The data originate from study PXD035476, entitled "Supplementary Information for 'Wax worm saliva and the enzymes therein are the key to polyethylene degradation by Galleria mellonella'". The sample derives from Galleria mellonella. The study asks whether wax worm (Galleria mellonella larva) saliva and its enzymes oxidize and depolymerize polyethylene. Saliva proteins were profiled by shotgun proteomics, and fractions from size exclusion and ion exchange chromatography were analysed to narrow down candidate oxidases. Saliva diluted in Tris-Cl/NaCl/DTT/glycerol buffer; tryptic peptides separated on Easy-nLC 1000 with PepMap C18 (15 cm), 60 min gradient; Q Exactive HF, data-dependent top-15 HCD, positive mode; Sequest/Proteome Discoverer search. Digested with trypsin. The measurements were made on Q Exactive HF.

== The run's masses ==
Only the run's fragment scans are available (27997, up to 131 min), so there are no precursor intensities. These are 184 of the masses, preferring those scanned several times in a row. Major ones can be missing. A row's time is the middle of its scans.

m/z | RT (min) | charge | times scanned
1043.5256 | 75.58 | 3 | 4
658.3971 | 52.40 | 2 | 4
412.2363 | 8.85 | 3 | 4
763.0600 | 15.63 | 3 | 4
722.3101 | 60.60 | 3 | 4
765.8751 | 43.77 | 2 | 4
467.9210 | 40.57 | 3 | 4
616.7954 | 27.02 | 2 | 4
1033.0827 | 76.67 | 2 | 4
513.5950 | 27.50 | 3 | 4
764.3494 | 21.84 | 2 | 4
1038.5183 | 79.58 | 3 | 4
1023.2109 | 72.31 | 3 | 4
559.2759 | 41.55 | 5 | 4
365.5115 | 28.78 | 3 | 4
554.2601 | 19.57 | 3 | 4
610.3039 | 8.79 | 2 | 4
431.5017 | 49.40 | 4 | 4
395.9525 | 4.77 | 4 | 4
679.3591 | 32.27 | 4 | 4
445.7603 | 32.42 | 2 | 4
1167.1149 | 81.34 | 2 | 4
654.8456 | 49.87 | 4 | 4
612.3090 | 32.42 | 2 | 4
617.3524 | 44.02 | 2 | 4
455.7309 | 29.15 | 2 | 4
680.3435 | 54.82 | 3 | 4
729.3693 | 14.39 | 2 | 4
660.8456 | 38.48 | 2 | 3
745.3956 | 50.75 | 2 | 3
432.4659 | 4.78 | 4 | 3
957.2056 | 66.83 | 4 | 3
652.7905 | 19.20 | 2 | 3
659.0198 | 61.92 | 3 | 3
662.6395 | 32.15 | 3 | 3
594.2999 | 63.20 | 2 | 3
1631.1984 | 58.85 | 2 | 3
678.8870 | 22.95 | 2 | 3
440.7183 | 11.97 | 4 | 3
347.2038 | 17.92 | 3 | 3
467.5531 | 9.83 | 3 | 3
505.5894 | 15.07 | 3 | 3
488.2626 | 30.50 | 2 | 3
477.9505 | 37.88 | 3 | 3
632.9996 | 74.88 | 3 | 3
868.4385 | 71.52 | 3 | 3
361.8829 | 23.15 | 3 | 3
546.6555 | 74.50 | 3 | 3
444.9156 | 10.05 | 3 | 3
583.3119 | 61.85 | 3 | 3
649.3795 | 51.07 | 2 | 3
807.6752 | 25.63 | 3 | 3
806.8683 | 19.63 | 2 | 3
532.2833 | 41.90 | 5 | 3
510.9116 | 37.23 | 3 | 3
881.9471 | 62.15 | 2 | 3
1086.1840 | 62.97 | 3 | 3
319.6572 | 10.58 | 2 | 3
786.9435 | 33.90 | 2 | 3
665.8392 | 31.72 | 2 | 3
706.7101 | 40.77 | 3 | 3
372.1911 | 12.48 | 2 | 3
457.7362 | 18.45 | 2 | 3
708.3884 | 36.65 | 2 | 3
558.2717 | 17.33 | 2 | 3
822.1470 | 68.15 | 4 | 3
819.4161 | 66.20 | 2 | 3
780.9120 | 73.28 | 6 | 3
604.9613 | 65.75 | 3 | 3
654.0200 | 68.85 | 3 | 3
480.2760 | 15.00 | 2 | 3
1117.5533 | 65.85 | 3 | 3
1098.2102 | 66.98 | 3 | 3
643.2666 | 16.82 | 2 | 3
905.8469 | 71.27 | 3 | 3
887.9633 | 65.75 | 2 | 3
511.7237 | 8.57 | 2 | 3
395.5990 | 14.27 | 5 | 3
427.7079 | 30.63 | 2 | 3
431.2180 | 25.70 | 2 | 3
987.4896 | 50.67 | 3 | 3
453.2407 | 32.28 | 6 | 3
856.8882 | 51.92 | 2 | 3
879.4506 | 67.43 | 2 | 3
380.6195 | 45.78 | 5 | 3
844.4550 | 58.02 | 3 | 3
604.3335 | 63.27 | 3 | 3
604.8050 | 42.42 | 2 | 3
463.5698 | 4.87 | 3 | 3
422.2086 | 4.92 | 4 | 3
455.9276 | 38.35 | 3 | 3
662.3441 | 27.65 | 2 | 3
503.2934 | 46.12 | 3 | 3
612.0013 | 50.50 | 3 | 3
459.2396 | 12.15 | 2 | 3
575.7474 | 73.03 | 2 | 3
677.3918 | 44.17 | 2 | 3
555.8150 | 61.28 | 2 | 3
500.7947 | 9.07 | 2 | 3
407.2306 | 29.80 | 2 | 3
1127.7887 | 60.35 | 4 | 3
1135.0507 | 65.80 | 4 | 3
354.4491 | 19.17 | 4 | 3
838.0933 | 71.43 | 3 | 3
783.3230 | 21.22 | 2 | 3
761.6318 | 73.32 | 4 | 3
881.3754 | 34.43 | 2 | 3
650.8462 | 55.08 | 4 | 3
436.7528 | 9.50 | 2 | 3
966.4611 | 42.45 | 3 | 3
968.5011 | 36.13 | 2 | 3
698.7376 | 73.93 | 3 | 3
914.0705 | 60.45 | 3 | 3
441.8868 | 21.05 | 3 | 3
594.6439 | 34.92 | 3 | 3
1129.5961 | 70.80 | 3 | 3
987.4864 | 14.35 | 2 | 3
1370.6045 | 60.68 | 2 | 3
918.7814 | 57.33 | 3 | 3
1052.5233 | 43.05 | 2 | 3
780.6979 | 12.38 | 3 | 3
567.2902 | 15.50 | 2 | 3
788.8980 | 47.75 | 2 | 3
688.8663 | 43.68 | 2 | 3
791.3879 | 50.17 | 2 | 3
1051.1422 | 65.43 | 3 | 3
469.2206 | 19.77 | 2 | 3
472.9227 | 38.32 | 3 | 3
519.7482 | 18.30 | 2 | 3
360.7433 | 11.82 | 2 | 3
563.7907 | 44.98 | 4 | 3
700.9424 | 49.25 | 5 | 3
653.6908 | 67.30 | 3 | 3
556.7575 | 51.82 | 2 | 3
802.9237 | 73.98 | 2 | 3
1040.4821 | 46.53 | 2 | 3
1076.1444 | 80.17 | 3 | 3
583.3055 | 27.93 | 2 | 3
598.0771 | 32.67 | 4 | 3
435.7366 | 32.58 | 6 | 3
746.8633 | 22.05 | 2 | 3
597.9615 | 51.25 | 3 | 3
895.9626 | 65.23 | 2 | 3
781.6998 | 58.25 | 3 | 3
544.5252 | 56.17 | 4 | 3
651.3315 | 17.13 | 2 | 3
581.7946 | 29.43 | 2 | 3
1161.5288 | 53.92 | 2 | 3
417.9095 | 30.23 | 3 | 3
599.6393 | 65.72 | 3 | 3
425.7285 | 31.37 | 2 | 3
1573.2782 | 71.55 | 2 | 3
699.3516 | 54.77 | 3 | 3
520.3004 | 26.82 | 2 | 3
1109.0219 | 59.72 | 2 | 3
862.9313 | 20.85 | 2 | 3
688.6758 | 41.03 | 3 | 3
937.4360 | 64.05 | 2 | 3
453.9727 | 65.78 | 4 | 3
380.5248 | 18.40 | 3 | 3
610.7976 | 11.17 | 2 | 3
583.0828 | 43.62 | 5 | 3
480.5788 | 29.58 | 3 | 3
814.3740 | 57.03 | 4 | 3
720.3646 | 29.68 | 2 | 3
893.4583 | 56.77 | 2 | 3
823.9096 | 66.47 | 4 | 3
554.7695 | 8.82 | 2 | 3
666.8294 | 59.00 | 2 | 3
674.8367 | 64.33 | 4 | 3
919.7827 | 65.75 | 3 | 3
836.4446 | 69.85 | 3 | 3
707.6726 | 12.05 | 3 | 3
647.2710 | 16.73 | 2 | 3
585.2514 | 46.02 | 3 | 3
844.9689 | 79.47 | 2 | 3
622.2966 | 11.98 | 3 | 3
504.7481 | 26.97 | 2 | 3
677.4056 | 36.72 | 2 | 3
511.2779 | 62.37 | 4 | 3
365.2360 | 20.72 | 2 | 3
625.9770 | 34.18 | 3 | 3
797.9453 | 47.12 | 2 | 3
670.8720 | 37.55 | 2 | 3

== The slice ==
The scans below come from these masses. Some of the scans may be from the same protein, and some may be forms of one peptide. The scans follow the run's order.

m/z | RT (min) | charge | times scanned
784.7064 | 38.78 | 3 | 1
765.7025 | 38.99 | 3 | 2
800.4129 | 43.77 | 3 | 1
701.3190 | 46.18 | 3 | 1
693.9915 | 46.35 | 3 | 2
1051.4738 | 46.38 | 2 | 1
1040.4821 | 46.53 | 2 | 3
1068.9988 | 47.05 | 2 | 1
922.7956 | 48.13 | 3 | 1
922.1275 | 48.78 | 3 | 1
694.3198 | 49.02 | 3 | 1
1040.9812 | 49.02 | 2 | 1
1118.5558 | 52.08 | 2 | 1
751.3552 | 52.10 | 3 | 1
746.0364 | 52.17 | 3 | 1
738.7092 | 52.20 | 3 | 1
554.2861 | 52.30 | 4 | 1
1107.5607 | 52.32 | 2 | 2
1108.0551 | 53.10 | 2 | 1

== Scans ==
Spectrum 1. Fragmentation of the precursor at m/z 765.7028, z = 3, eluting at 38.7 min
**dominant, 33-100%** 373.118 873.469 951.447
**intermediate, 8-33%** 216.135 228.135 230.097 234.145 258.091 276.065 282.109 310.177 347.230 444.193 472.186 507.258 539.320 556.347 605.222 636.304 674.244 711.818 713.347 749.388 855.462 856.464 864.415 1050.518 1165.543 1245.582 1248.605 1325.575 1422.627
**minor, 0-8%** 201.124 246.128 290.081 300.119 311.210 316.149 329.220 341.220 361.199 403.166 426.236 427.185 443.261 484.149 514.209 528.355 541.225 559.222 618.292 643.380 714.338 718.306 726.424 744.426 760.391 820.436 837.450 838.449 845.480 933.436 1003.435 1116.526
Plausible peptides:
1. SKLNLSTEPC(+57.02)DVSDIEC(+57.02)ISK, near certain
From: Juvenile hormone binding protein (Q8ITP4)
Peak assignments: y8 = 951.447, int PC(+57.02)D = 373.118, b8 = 873.469, y5 = 636.304, y7 = 864.415, y6 = 749.388, y12++ = 711.818, y10 = 1165.543, y4 = 507.258, b5 = 556.347, y2 = 234.145, y9 = 1050.518, b11 = 1245.582, int PC(+57.02) = 258.091, b2 = 216.135, int PC(+57.02)DV = 472.186, int PC(+57.02)-CO = 230.097, b8-H2O isotope = 856.464, b8-H2O = 855.462, y3 = 347.230, y12 = 1422.627, int LN = 228.135, int PC(+57.02)DVSD = 674.244, b5-NH3 = 539.320, y11 = 1325.575, int C(+57.02)D = 276.065, b7 = 744.426, b6 = 643.380, b4 = 443.261, int IEC(+57.02) = 403.166, b3-H2O = 311.210, int EC(+57.02) = 290.081, int LS = 201.124, b4-NH3 = 426.236, int LNL = 341.220, y5-H2O = 618.292, y8-H2O = 933.436, b3 = 329.220, a8 = 845.480, int SDI = 316.149, int PC(+57.02)DVS = 559.222, a5 = 528.355

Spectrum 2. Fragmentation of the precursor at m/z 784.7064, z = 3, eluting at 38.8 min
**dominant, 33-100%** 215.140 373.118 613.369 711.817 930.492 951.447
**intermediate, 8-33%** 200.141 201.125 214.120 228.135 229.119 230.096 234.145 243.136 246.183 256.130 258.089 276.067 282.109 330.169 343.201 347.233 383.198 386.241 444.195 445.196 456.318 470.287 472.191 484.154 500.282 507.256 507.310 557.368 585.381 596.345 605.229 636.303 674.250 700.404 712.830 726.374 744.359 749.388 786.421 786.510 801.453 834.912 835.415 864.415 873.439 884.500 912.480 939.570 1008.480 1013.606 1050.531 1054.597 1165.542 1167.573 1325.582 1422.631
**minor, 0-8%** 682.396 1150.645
Relative to scan 1, this peptide measures about 57.01 Da heavier. Shared peaks include that scan's y5, y6, y7, y8, y10, y11, y12 and y12++. Shifted by that mass: scan 1's b3 to 386.241 (b4 here), b4 to 500.282 (b5 here), b5 to 613.369 (b6 here), b6 to 700.404 (b7 here), b7 to 801.453 (b8 here).
Plausible peptides:
1. GSKLNLSTEPC(+57.02)DVSDIEC(+57.02)ISK, near certain
From: Juvenile hormone binding protein (Q8ITP4)
Peak assignments: y8 = 951.447, int PC(+57.02)D = 373.118, b9 = 930.492, y12++ = 711.817, int IE-CO = 215.140, b6 = 613.369, y10 = 1165.542, y6 = 749.388, y12 = 1422.631, y7 = 864.415, y5 = 636.303, b9-H2O = 912.480, y2 = 234.145, int PC(+57.02)-CO = 230.096, b5 = 500.282, y11 = 1325.582, int PC(+57.02) = 258.089, b3-NH3 = 256.130, int LN = 228.135, int PC(+57.02)DVSD = 674.250, int LN-CO = 200.141, b7 = 700.404, b4 = 386.241, int LS = 201.125, b6-NH3 = 596.345, y4 = 507.256, b8 = 801.453, int DI = 229.119, y3 = 347.233, int C(+57.02)D = 276.067, int SDIE = 445.196, int IE = 243.136, b7-H2O = 682.396

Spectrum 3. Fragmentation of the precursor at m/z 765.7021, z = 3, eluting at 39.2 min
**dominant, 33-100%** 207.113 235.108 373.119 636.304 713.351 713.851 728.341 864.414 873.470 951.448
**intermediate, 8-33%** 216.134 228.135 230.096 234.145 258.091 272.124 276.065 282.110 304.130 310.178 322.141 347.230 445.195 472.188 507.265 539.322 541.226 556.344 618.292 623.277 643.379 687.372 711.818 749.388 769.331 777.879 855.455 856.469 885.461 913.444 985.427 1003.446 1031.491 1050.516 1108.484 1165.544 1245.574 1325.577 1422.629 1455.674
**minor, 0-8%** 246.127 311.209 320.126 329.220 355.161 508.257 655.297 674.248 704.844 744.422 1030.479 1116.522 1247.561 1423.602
The same precursor as scan 1. Shared peaks include scan 1's y6, y7, y8, y9, y10, y11, y12 and y12++.
Plausible peptides:
1. SKLNLSTEPC(+57.02)DVSDIEC(+57.02)ISK, near certain
From: Juvenile hormone binding protein (Q8ITP4)
Peak assignments: y8 = 951.448, int PC(+57.02)D = 373.119, b8 = 873.470, y5 = 636.304, y7 = 864.414, y12++ = 711.818, y2 = 234.145, b11 = 1245.574, y4 = 507.265, y10 = 1165.544, b5 = 556.344, y6 = 749.388, b2 = 216.134, y9 = 1050.516, int PC(+57.02) = 258.091, int PC(+57.02)DV = 472.188, int LN = 228.135, int PC(+57.02)-CO = 230.096, y3 = 347.230, int SDIE = 445.195, y5-H2O = 618.292, int C(+57.02)D = 276.065, b8-H2O = 855.455, b6 = 643.379, y12 = 1422.629, y11 = 1325.577, b5-NH3 = 539.322, int PC(+57.02)DVSD = 674.248, b7 = 744.422, b3-H2O = 311.209, b3 = 329.220

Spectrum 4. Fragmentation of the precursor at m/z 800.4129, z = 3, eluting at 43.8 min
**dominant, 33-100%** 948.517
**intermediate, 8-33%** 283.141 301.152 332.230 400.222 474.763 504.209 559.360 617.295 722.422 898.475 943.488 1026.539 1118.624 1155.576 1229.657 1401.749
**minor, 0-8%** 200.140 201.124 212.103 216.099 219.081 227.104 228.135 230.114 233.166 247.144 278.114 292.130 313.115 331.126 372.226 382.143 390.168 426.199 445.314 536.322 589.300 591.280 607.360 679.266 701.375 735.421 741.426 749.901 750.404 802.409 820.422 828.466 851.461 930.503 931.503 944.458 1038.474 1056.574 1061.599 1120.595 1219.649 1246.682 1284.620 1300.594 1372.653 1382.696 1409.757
Plausible peptides:
1. ATQVFLDNTYQGIPEYNIK(+57.02)K, likely
2. ATQVFLDNTYQGIPEYNIKK(+57.02), long shot
The site of the modification is ambiguous.
From: Juvenile hormone binding protein (Q8ITP4), if the peptide is right
Peak assignments, taking the likeliest candidate: y7 = 948.517, b3-H2O = 283.141, y9 = 1118.624, y2 = 332.230, y5 = 722.422, int PEYN = 504.209, y7++ = 474.763, b3 = 301.152, int PEYNI = 617.295, y4 = 559.360, y10-NH3 = 1229.657, b4 = 400.222, int PEYNIK(+57.02) = 802.409, int QV-CO = 200.140, int PE = 227.104, int QV = 228.135, y11 = 1409.757, int TQ = 230.114, int PEY = 390.168, int DNT-H2O = 313.115, y10 = 1246.682, int TQ-H2O = 212.103, int YN = 278.114, y3 = 445.314, y6 = 851.461, int VF = 247.144, int NT = 216.099, int YQ = 292.130, int DNT = 331.126, y8 = 1061.599, a4 = 372.226, y7-H2O = 930.503

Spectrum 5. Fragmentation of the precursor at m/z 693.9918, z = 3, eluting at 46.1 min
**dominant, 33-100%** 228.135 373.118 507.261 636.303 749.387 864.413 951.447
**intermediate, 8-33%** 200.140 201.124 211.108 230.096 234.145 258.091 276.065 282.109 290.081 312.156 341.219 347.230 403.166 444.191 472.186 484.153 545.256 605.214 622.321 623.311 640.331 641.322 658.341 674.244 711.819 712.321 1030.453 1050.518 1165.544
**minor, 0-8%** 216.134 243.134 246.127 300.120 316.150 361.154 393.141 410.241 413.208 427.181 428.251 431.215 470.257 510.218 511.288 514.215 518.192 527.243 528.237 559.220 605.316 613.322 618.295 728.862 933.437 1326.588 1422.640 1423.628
Relative to scan 3, the neutral mass is about 215.13 Da lighter. Recurring here: scan 3's y5, y6, y7, y8, y9, y10, y12 and y12++. Moved by the same mass: scan 3's b5 to 341.219 (b3 here), b6 to 428.251 (b4 here), b8 to 658.341 (b6 here), b11 to 1030.453 (b9 here).
Plausible peptides:
1. LNLSTEPC(+57.02)DVSDIEC(+57.02)ISK, near certain
From: Juvenile hormone binding protein (Q8ITP4)
Peak assignments: y8 = 951.447, int PC(+57.02)D = 373.118, b2 = 228.135, y5 = 636.303, y7 = 864.413, y6 = 749.387, y4 = 507.261, y2 = 234.145, b6 = 658.341, int PC(+57.02) = 258.091, int PC(+57.02)DV = 472.186, y10 = 1165.544, b6-H2O = 640.331, b3 = 341.219, int PC(+57.02)DVSD = 674.244, b6-NH3 = 641.322, y12++ isotope = 712.321, y12++ = 711.819, y9 = 1050.518, int C(+57.02)D = 276.065, int PC(+57.02)-CO = 230.096, y3 = 347.230, int LS = 201.124, b2-NH3 = 211.108, a2 = 200.140, int IEC(+57.02) = 403.166, b9 = 1030.453, int EC(+57.02) = 290.081, int PC(+57.02)DVS = 559.220, b5-H2O = 511.288, b4 = 428.251, y8-H2O = 933.437, y5-H2O = 618.295, int IE = 243.134, int LSTE = 431.215, y2-H2O = 216.134, y12 = 1422.640, int SDI = 316.150, int C(+57.02)IS = 361.154, int DIEC(+57.02) = 518.192, b4-H2O = 410.241

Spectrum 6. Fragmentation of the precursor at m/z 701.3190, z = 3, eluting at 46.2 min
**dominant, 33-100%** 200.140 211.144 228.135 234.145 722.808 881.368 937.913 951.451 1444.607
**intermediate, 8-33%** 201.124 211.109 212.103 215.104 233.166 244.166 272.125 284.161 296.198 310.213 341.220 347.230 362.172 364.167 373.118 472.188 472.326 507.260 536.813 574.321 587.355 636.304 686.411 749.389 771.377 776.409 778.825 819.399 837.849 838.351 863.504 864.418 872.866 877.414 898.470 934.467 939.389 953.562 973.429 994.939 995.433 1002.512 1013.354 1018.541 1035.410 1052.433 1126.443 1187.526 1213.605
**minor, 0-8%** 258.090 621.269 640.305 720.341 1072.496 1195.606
Compared with scan 5, the neutral mass is about 21.98 Da heavier. Shared peaks include scan 5's b3, y2, y3, y4, y5, y6, y7 and y8. Moved by the same mass, divided by the ion's charge: that scan's b9 to 1052.433, y10 to 1187.526, y12 to 1444.607, y12++ to 722.808.
Plausible peptides:
1. LNLSTEPC(+57.02)DVSDIEC(+57.02)ISK + a sodium ion in place of a proton (+21.982 Da) (site open), very likely
From: Juvenile hormone binding protein (Q8ITP4)
Peak assignments: b2 = 228.135, y12++ = 722.808, y15++ = 881.368, y8 = 951.451, y2 = 234.145, y16++ = 937.913, a2 = 200.140, y12 = 1444.607, b2-NH3 = 211.109, y17++ isotope = 995.433, b9 = 1052.433, y4 = 507.260, y5 = 636.304, y6 = 749.389, y14++ isotope = 838.351, b9-NH3 = 1035.410, y14++ = 837.849, int LS = 201.124, y7 = 864.418, y3 = 347.230, y17++ = 994.939, y13-NH3++ = 778.825, b3 = 341.220, y10 = 1187.526, int PC(+57.02) = 258.090

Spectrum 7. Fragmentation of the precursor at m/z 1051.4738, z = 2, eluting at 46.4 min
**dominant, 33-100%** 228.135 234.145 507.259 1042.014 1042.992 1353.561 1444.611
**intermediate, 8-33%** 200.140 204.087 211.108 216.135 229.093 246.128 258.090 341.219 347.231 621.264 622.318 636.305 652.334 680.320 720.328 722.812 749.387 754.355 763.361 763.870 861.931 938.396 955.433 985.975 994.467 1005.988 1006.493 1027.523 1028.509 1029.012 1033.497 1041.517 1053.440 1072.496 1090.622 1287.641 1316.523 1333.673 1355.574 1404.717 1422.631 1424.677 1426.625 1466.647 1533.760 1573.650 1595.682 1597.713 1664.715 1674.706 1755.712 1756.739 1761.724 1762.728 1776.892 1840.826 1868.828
Same neutral mass as scan 6, in a different charge state and at about the same time. A modification may sit on another residue here, which would move the fragments between the two sites. Shared peaks include scan 6's b3, y2, y3, y4, y5, y6, y12 and y12++.
Plausible peptides:
1. LNLSTEPC(+57.02)DVSDIEC(+57.02)ISK with a sodium ion in place of a proton (+21.982 Da) (unlocalised), very likely
From: Juvenile hormone binding protein (Q8ITP4)
Peak assignments: y12 = 1444.611, b2 = 228.135, b12 = 1353.561, y2 = 234.145, y4 = 507.259, b14 = 1595.682, b3 = 341.219, y6 = 749.387, y14 = 1674.706, int PC(+57.02) = 258.090, y13 = 1573.650, b15 = 1755.712, y15 isotope = 1762.728, a2 = 200.140, y9 = 1072.496, y5 = 636.305, b16 = 1868.828, b13 = 1466.647, b2-NH3 = 211.108, y15 = 1761.724, y2-H2O = 216.135, y3 = 347.231, y12++ = 722.812

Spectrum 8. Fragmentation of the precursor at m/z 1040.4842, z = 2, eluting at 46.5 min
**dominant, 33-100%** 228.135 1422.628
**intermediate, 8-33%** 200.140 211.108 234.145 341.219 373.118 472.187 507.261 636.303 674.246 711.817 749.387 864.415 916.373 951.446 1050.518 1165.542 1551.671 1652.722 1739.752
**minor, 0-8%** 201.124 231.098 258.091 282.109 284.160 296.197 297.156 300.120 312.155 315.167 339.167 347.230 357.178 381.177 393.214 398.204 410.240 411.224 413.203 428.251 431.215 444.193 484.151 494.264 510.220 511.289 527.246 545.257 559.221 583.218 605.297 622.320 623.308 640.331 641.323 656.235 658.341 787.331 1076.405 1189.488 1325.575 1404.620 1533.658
Same neutral mass as scan 5, at another charge and at about the same time. Shared peaks include that scan's y5, y6, y7, y8, y9, y10, y12 and y12++.
Plausible peptides:
1. LNLSTEPC(+57.02)DVSDIEC(+57.02)ISK, near certain
From: Juvenile hormone binding protein (Q8ITP4)
Peak assignments: y12 = 1422.628, b2 = 228.135, y8 = 951.446, y5 = 636.303, y4 = 507.261, y6 = 749.387, b3 = 341.219, int PC(+57.02)D = 373.118, int PC(+57.02)DVSD = 674.246, y12++ = 711.817, int PC(+57.02)DV = 472.187, y9 = 1050.518, y2 = 234.145, y10 = 1165.542, y7 = 864.415, y14 = 1652.722, b2-NH3 = 211.108, a2 = 200.140, y15 = 1739.752, y13 = 1551.671, y11 = 1325.575, int PC(+57.02) = 258.091, b6 = 658.341, b6-H2O = 640.331, y3 = 347.230, y13-H2O = 1533.658, b4-H2O = 410.240, y12-H2O = 1404.620, int NLS-H2O = 297.156, b4 = 428.251, int NLS = 315.167, int LS = 201.124, int PC(+57.02)DVS = 559.221, b5-H2O = 511.289, b4-NH3 = 411.224, int TE = 231.098, int LSTE = 431.215

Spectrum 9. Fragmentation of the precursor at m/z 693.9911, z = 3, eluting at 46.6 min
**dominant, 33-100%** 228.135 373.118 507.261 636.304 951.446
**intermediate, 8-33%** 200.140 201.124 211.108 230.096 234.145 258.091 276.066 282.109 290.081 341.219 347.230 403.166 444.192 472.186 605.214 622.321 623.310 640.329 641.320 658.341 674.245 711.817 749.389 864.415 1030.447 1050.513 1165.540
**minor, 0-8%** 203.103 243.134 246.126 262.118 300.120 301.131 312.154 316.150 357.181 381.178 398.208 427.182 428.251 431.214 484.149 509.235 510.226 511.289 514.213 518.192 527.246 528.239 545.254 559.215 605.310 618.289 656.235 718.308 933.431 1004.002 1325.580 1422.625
The same precursor as scan 5. Recurring here: scan 5's y5, y6, y7, y8, y9, y10, y12 and y12++.
Plausible peptides:
1. LNLSTEPC(+57.02)DVSDIEC(+57.02)ISK, near certain
From: Juvenile hormone binding protein (Q8ITP4)
Peak assignments: y8 = 951.446, int PC(+57.02)D = 373.118, b2 = 228.135, y5 = 636.304, y4 = 507.261, y7 = 864.415, y6 = 749.389, y2 = 234.145, b6 = 658.341, y10 = 1165.540, int PC(+57.02) = 258.091, b6-H2O = 640.329, y12++ = 711.817, int PC(+57.02)DV = 472.186, int PC(+57.02)DVSD = 674.245, b3 = 341.219, y9 = 1050.513, int PC(+57.02)-CO = 230.096, y3 = 347.230, int LS = 201.124, b2-NH3 = 211.108, int C(+57.02)D = 276.066, a2 = 200.140, b6-NH3 = 641.320, int EC(+57.02) = 290.081, int IEC(+57.02) = 403.166, b9 = 1030.447, y11 = 1325.580, y5-H2O = 618.289, int PC(+57.02)DVS = 559.215, b4 = 428.251, y12 = 1422.625, int IE = 243.134, y8-H2O = 933.431, int SDI = 316.150, b5-H2O = 511.289, int DIEC(+57.02) = 518.192, int LSTE = 431.214

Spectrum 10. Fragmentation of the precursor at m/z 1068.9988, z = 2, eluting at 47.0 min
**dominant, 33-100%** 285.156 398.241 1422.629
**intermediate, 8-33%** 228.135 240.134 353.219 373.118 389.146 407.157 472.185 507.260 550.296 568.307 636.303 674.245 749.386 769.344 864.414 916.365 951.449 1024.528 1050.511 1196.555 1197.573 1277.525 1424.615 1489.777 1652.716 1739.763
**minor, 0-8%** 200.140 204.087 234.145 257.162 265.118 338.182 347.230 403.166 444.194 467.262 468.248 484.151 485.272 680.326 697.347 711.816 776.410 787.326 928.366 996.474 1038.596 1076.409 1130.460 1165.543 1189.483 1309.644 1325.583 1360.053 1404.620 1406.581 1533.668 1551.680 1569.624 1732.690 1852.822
Compared with scan 8, this peptide measures about 57.03 Da heavier. The peaks in common include scan 8's y9, y10, y11, y12, y12++, y13, y14 and y15. Shifted by that mass: scan 8's b2 to 285.156, b3 to 398.241, b4 to 485.272.
Plausible peptides:
1. (+57.02)-LNLSTEPC(+57.02)DVSDIEC(+57.02)ISK, likely
From: Juvenile hormone binding protein (Q8ITP4), if the peptide is right
Peak assignments: b2 = 285.156, y12 = 1422.629, b3 = 398.241, y8 = 951.449, y5 = 636.303, y6 = 749.386, y15 = 1739.763, int PC(+57.02)D = 373.118, y4 = 507.260, y14 = 1652.716, int PC(+57.02)DVSD = 674.245, y9 = 1050.511, y7 = 864.414, int PC(+57.02)DV = 472.185, b5-H2O = 568.307, int NL = 228.135, y13-H2O = 1533.668, b4 = 485.272, y10 = 1165.543, y12++ = 711.816, int NL-CO = 200.140, y2 = 234.145, b4-H2O = 467.262, y12-H2O = 1404.620, a2 = 257.162, b6-H2O = 697.347, y13 = 1551.680, y3 = 347.230, y16 = 1852.822, b4-NH3 = 468.248, int IEC(+57.02) = 403.166, y11 = 1325.583

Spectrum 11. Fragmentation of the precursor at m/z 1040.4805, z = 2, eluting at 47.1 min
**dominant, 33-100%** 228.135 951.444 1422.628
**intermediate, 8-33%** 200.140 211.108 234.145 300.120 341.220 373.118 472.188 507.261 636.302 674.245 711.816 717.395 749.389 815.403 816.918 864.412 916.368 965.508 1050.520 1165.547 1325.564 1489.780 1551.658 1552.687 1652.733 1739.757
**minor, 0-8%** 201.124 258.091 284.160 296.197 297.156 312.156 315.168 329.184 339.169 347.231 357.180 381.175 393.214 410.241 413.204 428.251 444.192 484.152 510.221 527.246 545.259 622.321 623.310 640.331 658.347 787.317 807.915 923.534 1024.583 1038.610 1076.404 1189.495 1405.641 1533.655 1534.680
Same neutral mass as scan 9, in a different charge state and at about the same time. Shared peaks include scan 9's y6, y7, y8, y9, y10, y11, y12 and y12++.
Plausible peptides:
1. LNLSTEPC(+57.02)DVSDIEC(+57.02)ISK, very likely
From: Juvenile hormone binding protein (Q8ITP4)
Peak assignments: y12 = 1422.628, b2 = 228.135, y8 = 951.444, y5 = 636.302, int PC(+57.02)D = 373.118, y4 = 507.261, int PC(+57.02)DVSD = 674.245, b3 = 341.220, y12++ = 711.816, y6 = 749.389, int PC(+57.02)DV = 472.188, y2 = 234.145, y9 = 1050.520, y7 = 864.412, a2 = 200.140, y10 = 1165.547, y15 = 1739.757, y14 = 1652.733, b2-NH3 = 211.108, y11 = 1325.564, y13 = 1551.658, int PC(+57.02) = 258.091, b6-H2O = 640.331, y13-H2O = 1533.655, int LS = 201.124, int NLS-H2O = 297.156, b4 = 428.251, b6 = 658.347, b4-H2O = 410.241, y3 = 347.231, int NLS = 315.168

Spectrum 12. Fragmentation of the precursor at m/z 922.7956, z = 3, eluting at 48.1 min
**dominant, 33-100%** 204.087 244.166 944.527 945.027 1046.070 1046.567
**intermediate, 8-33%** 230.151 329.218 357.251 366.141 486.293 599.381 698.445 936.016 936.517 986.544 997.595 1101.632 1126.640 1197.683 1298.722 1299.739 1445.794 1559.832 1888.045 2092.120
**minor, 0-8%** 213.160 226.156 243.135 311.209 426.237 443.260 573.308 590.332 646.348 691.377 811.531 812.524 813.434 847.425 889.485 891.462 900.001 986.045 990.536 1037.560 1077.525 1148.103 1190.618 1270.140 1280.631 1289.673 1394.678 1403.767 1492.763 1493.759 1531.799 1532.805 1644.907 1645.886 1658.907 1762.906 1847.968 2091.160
Plausible peptides:
1. TKVNFTAEGELVIELPK plus an N-glycan near 876 Da; its composition is open, taking the precursor as the M+2 isotope peak, very likely
From: a variant or close relative of Juvenile hormone binding protein (Q8ITP4)
Peak assignments: ox HexNAc = 204.087, Y1++ isotope = 1046.567, y2 = 244.166, Y0++ isotope = 945.027, Y1++ = 1046.070, Y0++ = 944.527, y9 = 997.595, y12 = 1298.722, y3 = 357.251, ox HexHexNAc = 366.141, y11 = 1197.683, y5 = 599.381, b2 = 230.151, y4 = 486.293, y13 = 1445.794, Y0 = 1888.045, y10 = 1126.640, b3 = 329.218, y6 = 698.445, y14 = 1559.832, b15 = 1644.907, b14 isotope = 1532.805, b11 = 1190.618, b5 = 590.332, y2-H2O = 226.156, b8 = 891.462, y15 = 1658.907, y7 = 811.531, b14 = 1531.799, b12 = 1289.673, Y1 = 2091.160, b10 = 1077.525, b3-H2O = 311.209, b6 = 691.377, int EL = 243.135, b4-NH3 = 426.237, int LV = 213.160, b4 = 443.260, b5-NH3 = 573.308

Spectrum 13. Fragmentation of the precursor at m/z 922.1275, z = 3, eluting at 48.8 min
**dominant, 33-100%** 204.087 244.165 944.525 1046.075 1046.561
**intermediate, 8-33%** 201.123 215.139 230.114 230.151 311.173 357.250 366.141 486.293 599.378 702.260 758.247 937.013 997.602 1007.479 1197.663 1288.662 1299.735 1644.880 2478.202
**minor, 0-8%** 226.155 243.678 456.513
Plausible peptides:
1. TKVNFTAEGELVIELPK plus an N-glycan near 876 Da; its composition is open, very likely
From: a variant or close relative of Juvenile hormone binding protein (Q8ITP4)
Peak assignments: ox HexNAc = 204.087, Y1++ = 1046.075, y2 = 244.165, Y0++ = 944.525, ox HexHexNAc = 366.141, y4 = 486.293, y9 = 997.602, y11 = 1197.663, y3 = 357.250, b15 = 1644.880, y5 = 599.378, b2 = 230.151, y2-H2O = 226.155

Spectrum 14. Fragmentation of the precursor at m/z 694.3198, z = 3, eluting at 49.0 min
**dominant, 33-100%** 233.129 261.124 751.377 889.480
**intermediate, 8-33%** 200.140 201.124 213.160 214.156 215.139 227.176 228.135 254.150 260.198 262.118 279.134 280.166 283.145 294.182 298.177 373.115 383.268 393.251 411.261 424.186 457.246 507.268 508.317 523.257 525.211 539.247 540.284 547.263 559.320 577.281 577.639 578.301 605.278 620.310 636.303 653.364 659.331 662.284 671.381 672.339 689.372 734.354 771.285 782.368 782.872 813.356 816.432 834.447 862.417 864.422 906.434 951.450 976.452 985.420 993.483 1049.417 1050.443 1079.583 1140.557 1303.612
Relative to scan 8, the neutral mass is about 0.98 Da heavier. The peaks in common include that scan's y4, y5, y7 and y8. Moved by the same mass: that scan's b6 to 659.331.
Plausible peptides:
1. LN(+0.98)LSTEPC(+57.02)DVSDIEC(+57.02)ISK, toss-up
From: Juvenile hormone binding protein (Q8ITP4), if the peptide is right
Peak assignments: a2 = 201.124, y8 = 951.450, y5 = 636.303, y7 = 864.422, b6 = 659.331, y4 = 507.268

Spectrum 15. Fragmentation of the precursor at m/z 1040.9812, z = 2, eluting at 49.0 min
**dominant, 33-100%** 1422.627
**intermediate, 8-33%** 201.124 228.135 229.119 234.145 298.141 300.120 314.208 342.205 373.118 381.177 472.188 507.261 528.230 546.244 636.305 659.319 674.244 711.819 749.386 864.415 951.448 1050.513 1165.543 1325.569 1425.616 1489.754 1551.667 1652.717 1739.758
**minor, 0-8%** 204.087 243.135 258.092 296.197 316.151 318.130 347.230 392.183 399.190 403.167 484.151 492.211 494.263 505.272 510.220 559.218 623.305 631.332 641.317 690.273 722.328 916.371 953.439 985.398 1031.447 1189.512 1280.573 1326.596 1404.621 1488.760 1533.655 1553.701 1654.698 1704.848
Against scan 8, the neutral mass is about 0.99 Da heavier. Recurring here: scan 8's y9, y10, y11, y12, y12++, y13, y14 and y15. Moved by the same mass: scan 8's b3 to 342.205, b6 to 659.319.
Plausible peptides:
1. LN(+0.98)LSTEPC(+57.02)DVSDIEC(+57.02)ISK, very likely
From: Juvenile hormone binding protein (Q8ITP4)
Peak assignments: y12 = 1422.627, y8 = 951.448, y5 = 636.305, y4 = 507.261, y12++ = 711.819, b2 = 229.119, a2 = 201.124, y6 = 749.386, int PC(+57.02)D = 373.118, int PC(+57.02)DV = 472.188, int STE-H2O = 300.120, int PC(+57.02)DVSD = 674.244, y2 = 234.145, y9 = 1050.513, a3 = 314.208, b6 = 659.319, y10 = 1165.543, y15 = 1739.758, y13 = 1551.667, b3 = 342.205, y7 = 864.415, y11 = 1325.569, int N(+0.98)LS-H2O = 298.141, y14 = 1652.717, y12-H2O = 1404.621, b6-H2O = 641.317, y13-H2O = 1533.655, b9 = 1031.447, int N(+0.98)LS = 316.151, int PC(+57.02) = 258.092, int STE = 318.130, int IEC(+57.02) = 403.167, y3 = 347.230, int IE = 243.135, int PC(+57.02)DVS = 559.218, a6 = 631.332

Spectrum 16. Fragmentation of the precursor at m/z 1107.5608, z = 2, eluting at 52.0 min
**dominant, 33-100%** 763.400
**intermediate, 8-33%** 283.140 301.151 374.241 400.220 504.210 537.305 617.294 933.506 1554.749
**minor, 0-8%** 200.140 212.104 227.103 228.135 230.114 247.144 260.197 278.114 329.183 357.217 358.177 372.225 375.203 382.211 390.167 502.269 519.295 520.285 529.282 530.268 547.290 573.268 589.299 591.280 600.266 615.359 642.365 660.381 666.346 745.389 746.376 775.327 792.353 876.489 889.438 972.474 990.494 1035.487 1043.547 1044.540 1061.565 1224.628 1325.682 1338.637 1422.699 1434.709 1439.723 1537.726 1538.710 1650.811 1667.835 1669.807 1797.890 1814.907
Plausible peptides:
1. ATQVFLDNTYQGIPEYNIK, near certain
From: Juvenile hormone binding protein (Q8ITP4)
Peak assignments: y6 = 763.400, b3-H2O = 283.140, int PEYN = 504.210, b3 = 301.151, y8 = 933.506, b4 = 400.220, y4 = 537.305, int PEYNI = 617.294, y13 = 1554.749, y3 = 374.241, y10 = 1224.628, y15 = 1814.907, b5 = 547.290, y14 = 1667.835, y6-NH3 = 746.376, y12 = 1439.723, y9-NH3 = 1044.540, int PE = 227.103, int PEY = 390.167, y11 = 1325.682, y9 = 1061.565, a4 = 372.225, int QV = 228.135, int YN = 278.114, y7 = 876.489, int TQ = 230.114, int QV-CO = 200.140, y6-H2O = 745.389, y13-NH3 = 1537.726, y5 = 666.346, int TQV = 329.183, y4-H2O = 519.295, int VF = 247.144, y2 = 260.197, b9 = 990.494, b5-H2O = 529.282, b6-H2O = 642.365, int QVF = 375.203, y12-NH3 = 1422.699, int TQ-H2O = 212.104, b9-H2O = 972.474, y14-NH3 = 1650.811, y3-NH3 = 357.217, b12 = 1338.637, y15-NH3 = 1797.890, y9-H2O = 1043.547, b5-NH3 = 530.268, b4-H2O = 382.211, b8 = 889.438

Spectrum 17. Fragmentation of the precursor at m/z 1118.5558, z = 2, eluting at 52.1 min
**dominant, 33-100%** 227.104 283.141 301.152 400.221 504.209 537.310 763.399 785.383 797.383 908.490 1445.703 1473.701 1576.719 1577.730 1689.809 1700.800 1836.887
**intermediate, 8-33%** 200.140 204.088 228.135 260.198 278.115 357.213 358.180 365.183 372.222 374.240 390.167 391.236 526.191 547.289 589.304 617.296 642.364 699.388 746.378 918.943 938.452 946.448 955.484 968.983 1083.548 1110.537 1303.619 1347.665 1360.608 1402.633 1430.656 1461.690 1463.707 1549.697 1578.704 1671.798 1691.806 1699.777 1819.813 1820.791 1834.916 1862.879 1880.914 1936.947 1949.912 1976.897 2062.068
Plausible peptides: none found

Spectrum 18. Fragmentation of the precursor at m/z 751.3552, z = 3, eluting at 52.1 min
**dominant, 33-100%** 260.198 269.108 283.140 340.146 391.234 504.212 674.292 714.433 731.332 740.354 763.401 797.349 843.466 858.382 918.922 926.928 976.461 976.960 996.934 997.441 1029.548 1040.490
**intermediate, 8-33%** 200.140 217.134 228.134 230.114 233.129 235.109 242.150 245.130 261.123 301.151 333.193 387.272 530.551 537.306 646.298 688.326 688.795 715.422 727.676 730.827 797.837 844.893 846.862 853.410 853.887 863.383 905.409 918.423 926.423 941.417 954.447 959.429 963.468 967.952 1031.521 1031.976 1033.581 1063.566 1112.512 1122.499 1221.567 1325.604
Plausible peptides:
1. ATQVFLDNTYQGIPEYNIK with a calcium ion in place of two protons (+37.947 Da); the site is not settled, toss-up
From: Juvenile hormone binding protein (Q8ITP4), if the peptide is right
Peak assignments: y6 = 763.401, y15++ = 926.928, y16++ isotope = 976.960, y16++ = 976.461, b3-H2O = 283.140, y17++ = 1040.490, int PEYN = 504.212, y2 = 260.198, y15-NH3++ isotope = 918.922, y4 = 537.306, b3 = 301.151, y17-NH3++ = 1031.976, y15-NH3++ = 918.423, y16-NH3++ = 967.952, y18+++ = 727.676

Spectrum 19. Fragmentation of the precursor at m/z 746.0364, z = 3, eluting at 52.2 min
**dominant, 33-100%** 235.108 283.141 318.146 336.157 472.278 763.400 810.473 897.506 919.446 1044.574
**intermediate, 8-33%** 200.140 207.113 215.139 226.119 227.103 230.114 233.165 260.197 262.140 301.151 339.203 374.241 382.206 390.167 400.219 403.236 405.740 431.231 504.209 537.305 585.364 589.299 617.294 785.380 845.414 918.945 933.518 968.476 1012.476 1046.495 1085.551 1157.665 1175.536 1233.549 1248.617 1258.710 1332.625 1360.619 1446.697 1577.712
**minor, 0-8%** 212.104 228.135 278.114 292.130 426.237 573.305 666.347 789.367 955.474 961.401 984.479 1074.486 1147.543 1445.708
Relative to scan 16, this peptide measures about 21.98 Da heavier. The peaks in common include that scan's b3, b4, y2, y3, y4, y5 and y6. Shifted by that mass: that scan's b9 to 1012.476, b12 to 1360.619.
Plausible peptides:
1. ATQVFLDNTYQGIPEYNIK with a sodium ion in place of a proton (+21.982 Da); the site is not settled, very likely
From: Juvenile hormone binding protein (Q8ITP4)
Peak assignments: y6 = 763.400, y15++ isotope = 919.446, b3-H2O = 283.141, int PEYN = 504.209, y15++ = 918.945, y4 = 537.305, b12 = 1360.619, b3 = 301.151, y6++ = 382.206, int PEYNI = 617.294, y16++ = 968.476, y2 = 260.197, y14++ = 845.414, y3 = 374.241, int PEY = 390.167, b9 = 1012.476, b4 = 400.219, a12 = 1332.625, b10 = 1175.536, a10 = 1147.543, y5 = 666.347, a9 = 984.479

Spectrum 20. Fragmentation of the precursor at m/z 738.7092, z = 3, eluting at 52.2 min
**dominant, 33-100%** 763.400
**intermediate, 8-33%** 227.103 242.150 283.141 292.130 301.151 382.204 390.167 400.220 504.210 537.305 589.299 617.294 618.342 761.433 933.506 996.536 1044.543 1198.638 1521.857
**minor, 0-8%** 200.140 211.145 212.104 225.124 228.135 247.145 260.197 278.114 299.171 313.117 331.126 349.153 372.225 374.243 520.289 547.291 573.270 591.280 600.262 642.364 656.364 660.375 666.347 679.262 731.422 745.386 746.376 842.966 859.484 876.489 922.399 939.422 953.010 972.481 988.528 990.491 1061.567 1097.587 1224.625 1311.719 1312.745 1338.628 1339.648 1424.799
Same neutral mass as scan 16, in a different charge state and at about the same time. Shared peaks include scan 16's y3, y4, y5, y6, y7, y8, y9 and y10.
Plausible peptides:
1. ATQVFLDNTYQGIPEYNIK, near certain
From: Juvenile hormone binding protein (Q8ITP4)
Peak assignments: y6 = 763.400, int PEYN = 504.210, y8 = 933.506, y4 = 537.305, y6++ = 382.204, b3-H2O = 283.141, b3 = 301.151, int PEYNI = 617.294, b4 = 400.220, int PE = 227.103, y9-NH3 = 1044.543, int YQ = 292.130, int PEY = 390.167, y3 = 374.243, y5 = 666.347, int YN = 278.114, y9 = 1061.567, b5 = 547.291, b9 = 990.491, b6 = 660.375, y6-NH3 = 746.376, int QV-CO = 200.140, b9-H2O = 972.481, int DNT-H2O = 313.117, int DNT = 331.126, y7 = 876.489, a4 = 372.225, int QV = 228.135, y10 = 1224.625, int IP = 211.145, y2 = 260.197, int YQG = 349.153, int QGI = 299.171, int VF = 247.145, b6-H2O = 642.364, b12 = 1338.628, y6-H2O = 745.386

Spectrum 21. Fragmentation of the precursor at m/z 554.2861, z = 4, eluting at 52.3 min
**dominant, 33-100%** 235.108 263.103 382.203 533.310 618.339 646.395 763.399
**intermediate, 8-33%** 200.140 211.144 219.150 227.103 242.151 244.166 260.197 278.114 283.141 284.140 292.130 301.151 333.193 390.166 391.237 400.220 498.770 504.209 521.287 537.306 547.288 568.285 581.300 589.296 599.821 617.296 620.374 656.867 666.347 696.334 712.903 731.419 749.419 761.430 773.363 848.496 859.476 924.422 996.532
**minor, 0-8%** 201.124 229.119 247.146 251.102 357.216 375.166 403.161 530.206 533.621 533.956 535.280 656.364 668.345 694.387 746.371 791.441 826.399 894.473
The same neutral mass as scan 16, in a different charge state and at about the same time. Shared peaks include that scan's b3, b4, b5, y2, y4, y5 and y6.
Plausible peptides:
1. ATQVFLDNTYQGIPEYNIK, very likely
From: Juvenile hormone binding protein (Q8ITP4)
Peak assignments: y6 = 763.399, y6++ = 382.203, int PEYN = 504.209, y4 = 537.306, b4 = 400.220, b3-H2O = 283.141, b3 = 301.151, y5 = 666.347, int PEYNI = 617.296, int PEY = 390.166, b5 = 547.288, y2 = 260.197, y3-NH3 = 357.216, y6-NH3 = 746.371

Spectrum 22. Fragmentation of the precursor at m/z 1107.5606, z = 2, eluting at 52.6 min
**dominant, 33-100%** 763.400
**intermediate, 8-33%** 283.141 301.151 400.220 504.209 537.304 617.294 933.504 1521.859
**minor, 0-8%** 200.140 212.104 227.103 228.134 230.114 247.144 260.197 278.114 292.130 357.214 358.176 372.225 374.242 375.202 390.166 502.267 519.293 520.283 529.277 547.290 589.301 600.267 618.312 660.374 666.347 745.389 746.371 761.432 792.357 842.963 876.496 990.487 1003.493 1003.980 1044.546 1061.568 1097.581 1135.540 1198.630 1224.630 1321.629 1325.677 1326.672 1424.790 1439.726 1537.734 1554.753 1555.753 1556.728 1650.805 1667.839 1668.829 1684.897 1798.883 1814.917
Same precursor as scan 16. Shared peaks include scan 16's y8, y9, y10, y11, y12, y13, y14 and y15.
Plausible peptides:
1. ATQVFLDNTYQGIPEYNIK, near certain
From: Juvenile hormone binding protein (Q8ITP4)
Peak assignments: y6 = 763.400, b3-H2O = 283.141, int PEYN = 504.209, b3 = 301.151, y8 = 933.504, y4 = 537.304, b4 = 400.220, int PEYNI = 617.294, y3 = 374.242, y10 = 1224.630, y13 isotope = 1555.753, y13 = 1554.753, y14 isotope = 1668.829, y12 = 1439.726, y6-NH3 = 746.371, y14 = 1667.839, y15 = 1814.917, b5 = 547.290, y9-NH3 = 1044.546, int PE = 227.103, int PEY = 390.166, int QV-CO = 200.140, a4 = 372.225, y7 = 876.496, y9 = 1061.568, y11 isotope = 1326.672, int TQ = 230.114, y5 = 666.347, y3-NH3 = 357.214, int VF = 247.144, int YN = 278.114, b9 = 990.487, y11 = 1325.677, int QV = 228.134, y6-H2O = 745.389, y14-NH3 = 1650.805, y2 = 260.197, b6 = 660.374, int QVF = 375.202, y4-NH3 = 520.283, y13-NH3 = 1537.734, int YQ = 292.130, y4-H2O = 519.293, b10-H2O = 1135.540, int TQ-H2O = 212.104, b5-H2O = 529.277

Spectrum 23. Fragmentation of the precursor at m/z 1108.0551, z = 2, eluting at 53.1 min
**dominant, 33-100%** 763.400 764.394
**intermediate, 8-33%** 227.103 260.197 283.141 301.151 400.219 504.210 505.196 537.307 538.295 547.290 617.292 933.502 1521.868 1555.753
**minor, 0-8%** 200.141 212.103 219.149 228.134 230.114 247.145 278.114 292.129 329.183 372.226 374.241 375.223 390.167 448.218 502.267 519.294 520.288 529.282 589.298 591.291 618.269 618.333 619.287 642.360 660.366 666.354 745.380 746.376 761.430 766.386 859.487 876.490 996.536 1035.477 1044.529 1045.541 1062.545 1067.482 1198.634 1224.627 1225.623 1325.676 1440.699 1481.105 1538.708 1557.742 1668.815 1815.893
Compared with scan 21, this peptide measures about 0.98 Da heavier. Recurring here: scan 21's b3, b4, b5, y2, y4, y5 and y6.
Plausible peptides:
1. ATQVFLDN(+0.98)TYQGIPEYNIK, likely
2. ATQVFLDNTYQ(+0.98)GIPEYNIK, long shot
The site of the modification is ambiguous.
From: Juvenile hormone binding protein (Q8ITP4)
Peak assignments, taking the likeliest candidate: y6 = 763.400, b3 = 301.151, b3-H2O = 283.141, b4 = 400.219, int PEYN = 504.210, y8 = 933.502, y13 = 1555.753, y4 = 537.307, b5 = 547.290, int PE = 227.103, int PEYNI = 617.292, y2 = 260.197, y12 = 1440.699, y15 = 1815.893, y10 isotope = 1225.623, y3 = 374.241, y6-NH3 = 746.376, y11 = 1325.676, y14 = 1668.815, y10 = 1224.627, b6-H2O = 642.360, a4 = 372.226, b6 = 660.366, int TQ = 230.114, int PEY = 390.167, int YN = 278.114, int QV-CO = 200.141, int VF = 247.145, y7 = 876.490, int YQ = 292.129, y4-H2O = 519.294, int VF-CO = 219.149, y5 = 666.354, b5-H2O = 529.282, int QV = 228.134, int TQV = 329.183, int TQ-H2O = 212.103, y13-NH3 = 1538.708, y9-NH3 = 1044.529, y6-H2O = 745.380

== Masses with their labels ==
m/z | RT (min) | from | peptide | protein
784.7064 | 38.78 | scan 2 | GSKLNLSTEPC(+57.02)DVSDIEC(+57.02)ISK | Juvenile hormone binding protein (Q8ITP4)
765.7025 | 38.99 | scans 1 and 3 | SKLNLSTEPC(+57.02)DVSDIEC(+57.02)ISK | Juvenile hormone binding protein (Q8ITP4)
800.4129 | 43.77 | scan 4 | ATQVFLDNTYQGIPEYNIK(+57.02)K (uncertain) | Juvenile hormone binding protein (Q8ITP4), if the peptide is right
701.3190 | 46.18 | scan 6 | LNLSTEPC(+57.02)DVSDIEC(+57.02)ISK, carrying a sodium ion in place of a proton (+21.982 Da) at an undetermined site | Juvenile hormone binding protein (Q8ITP4)
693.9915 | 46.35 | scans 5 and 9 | LNLSTEPC(+57.02)DVSDIEC(+57.02)ISK | Juvenile hormone binding protein (Q8ITP4)
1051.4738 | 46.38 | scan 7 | LNLSTEPC(+57.02)DVSDIEC(+57.02)ISK, carrying a sodium ion in place of a proton (+21.982 Da) at an undetermined site | Juvenile hormone binding protein (Q8ITP4)
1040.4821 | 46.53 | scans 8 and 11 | LNLSTEPC(+57.02)DVSDIEC(+57.02)ISK | Juvenile hormone binding protein (Q8ITP4)
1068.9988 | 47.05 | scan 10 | (+57.02)-LNLSTEPC(+57.02)DVSDIEC(+57.02)ISK (uncertain) | Juvenile hormone binding protein (Q8ITP4), if the peptide is right
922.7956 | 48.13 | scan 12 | TKVNFTAEGELVIELPK with an N-glycan of about 876 Da, composition not settled, taking the precursor as the M+2 isotope peak | a variant or close relative of Juvenile hormone binding protein (Q8ITP4)
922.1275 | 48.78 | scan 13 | TKVNFTAEGELVIELPK plus an N-glycan near 876 Da; its composition is open | a variant or close relative of Juvenile hormone binding protein (Q8ITP4)
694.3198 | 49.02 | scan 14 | LN(+0.98)LSTEPC(+57.02)DVSDIEC(+57.02)ISK (uncertain) | Juvenile hormone binding protein (Q8ITP4), if the peptide is right
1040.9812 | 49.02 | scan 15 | LN(+0.98)LSTEPC(+57.02)DVSDIEC(+57.02)ISK | Juvenile hormone binding protein (Q8ITP4)
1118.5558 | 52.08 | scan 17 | not assigned | -
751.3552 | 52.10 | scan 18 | ATQVFLDNTYQGIPEYNIK with a calcium ion in place of two protons (+37.947 Da); the site is not settled (only a guess) | Juvenile hormone binding protein (Q8ITP4), if the peptide is right
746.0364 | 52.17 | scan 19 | ATQVFLDNTYQGIPEYNIK with a sodium ion in place of a proton (+21.982 Da) (unlocalised) | Juvenile hormone binding protein (Q8ITP4)
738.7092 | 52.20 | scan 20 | ATQVFLDNTYQGIPEYNIK | Juvenile hormone binding protein (Q8ITP4)
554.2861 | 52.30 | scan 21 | ATQVFLDNTYQGIPEYNIK | Juvenile hormone binding protein (Q8ITP4)
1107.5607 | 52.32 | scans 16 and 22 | ATQVFLDNTYQGIPEYNIK | Juvenile hormone binding protein (Q8ITP4)
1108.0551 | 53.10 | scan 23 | ATQVFLDN(+0.98)TYQGIPEYNIK (site uncertain) | Juvenile hormone binding protein (Q8ITP4)

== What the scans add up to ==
- Scans 1, 2, 3, 5, 6, 7, 8, 9, 11, 12, 13, 15, 16, 19, 20, 21, 22 and 23: 5 peptides of Juvenile hormone binding protein (Q8ITP4) or of its close relatives. Scans 4, 10, 14 and 18 may belong here too.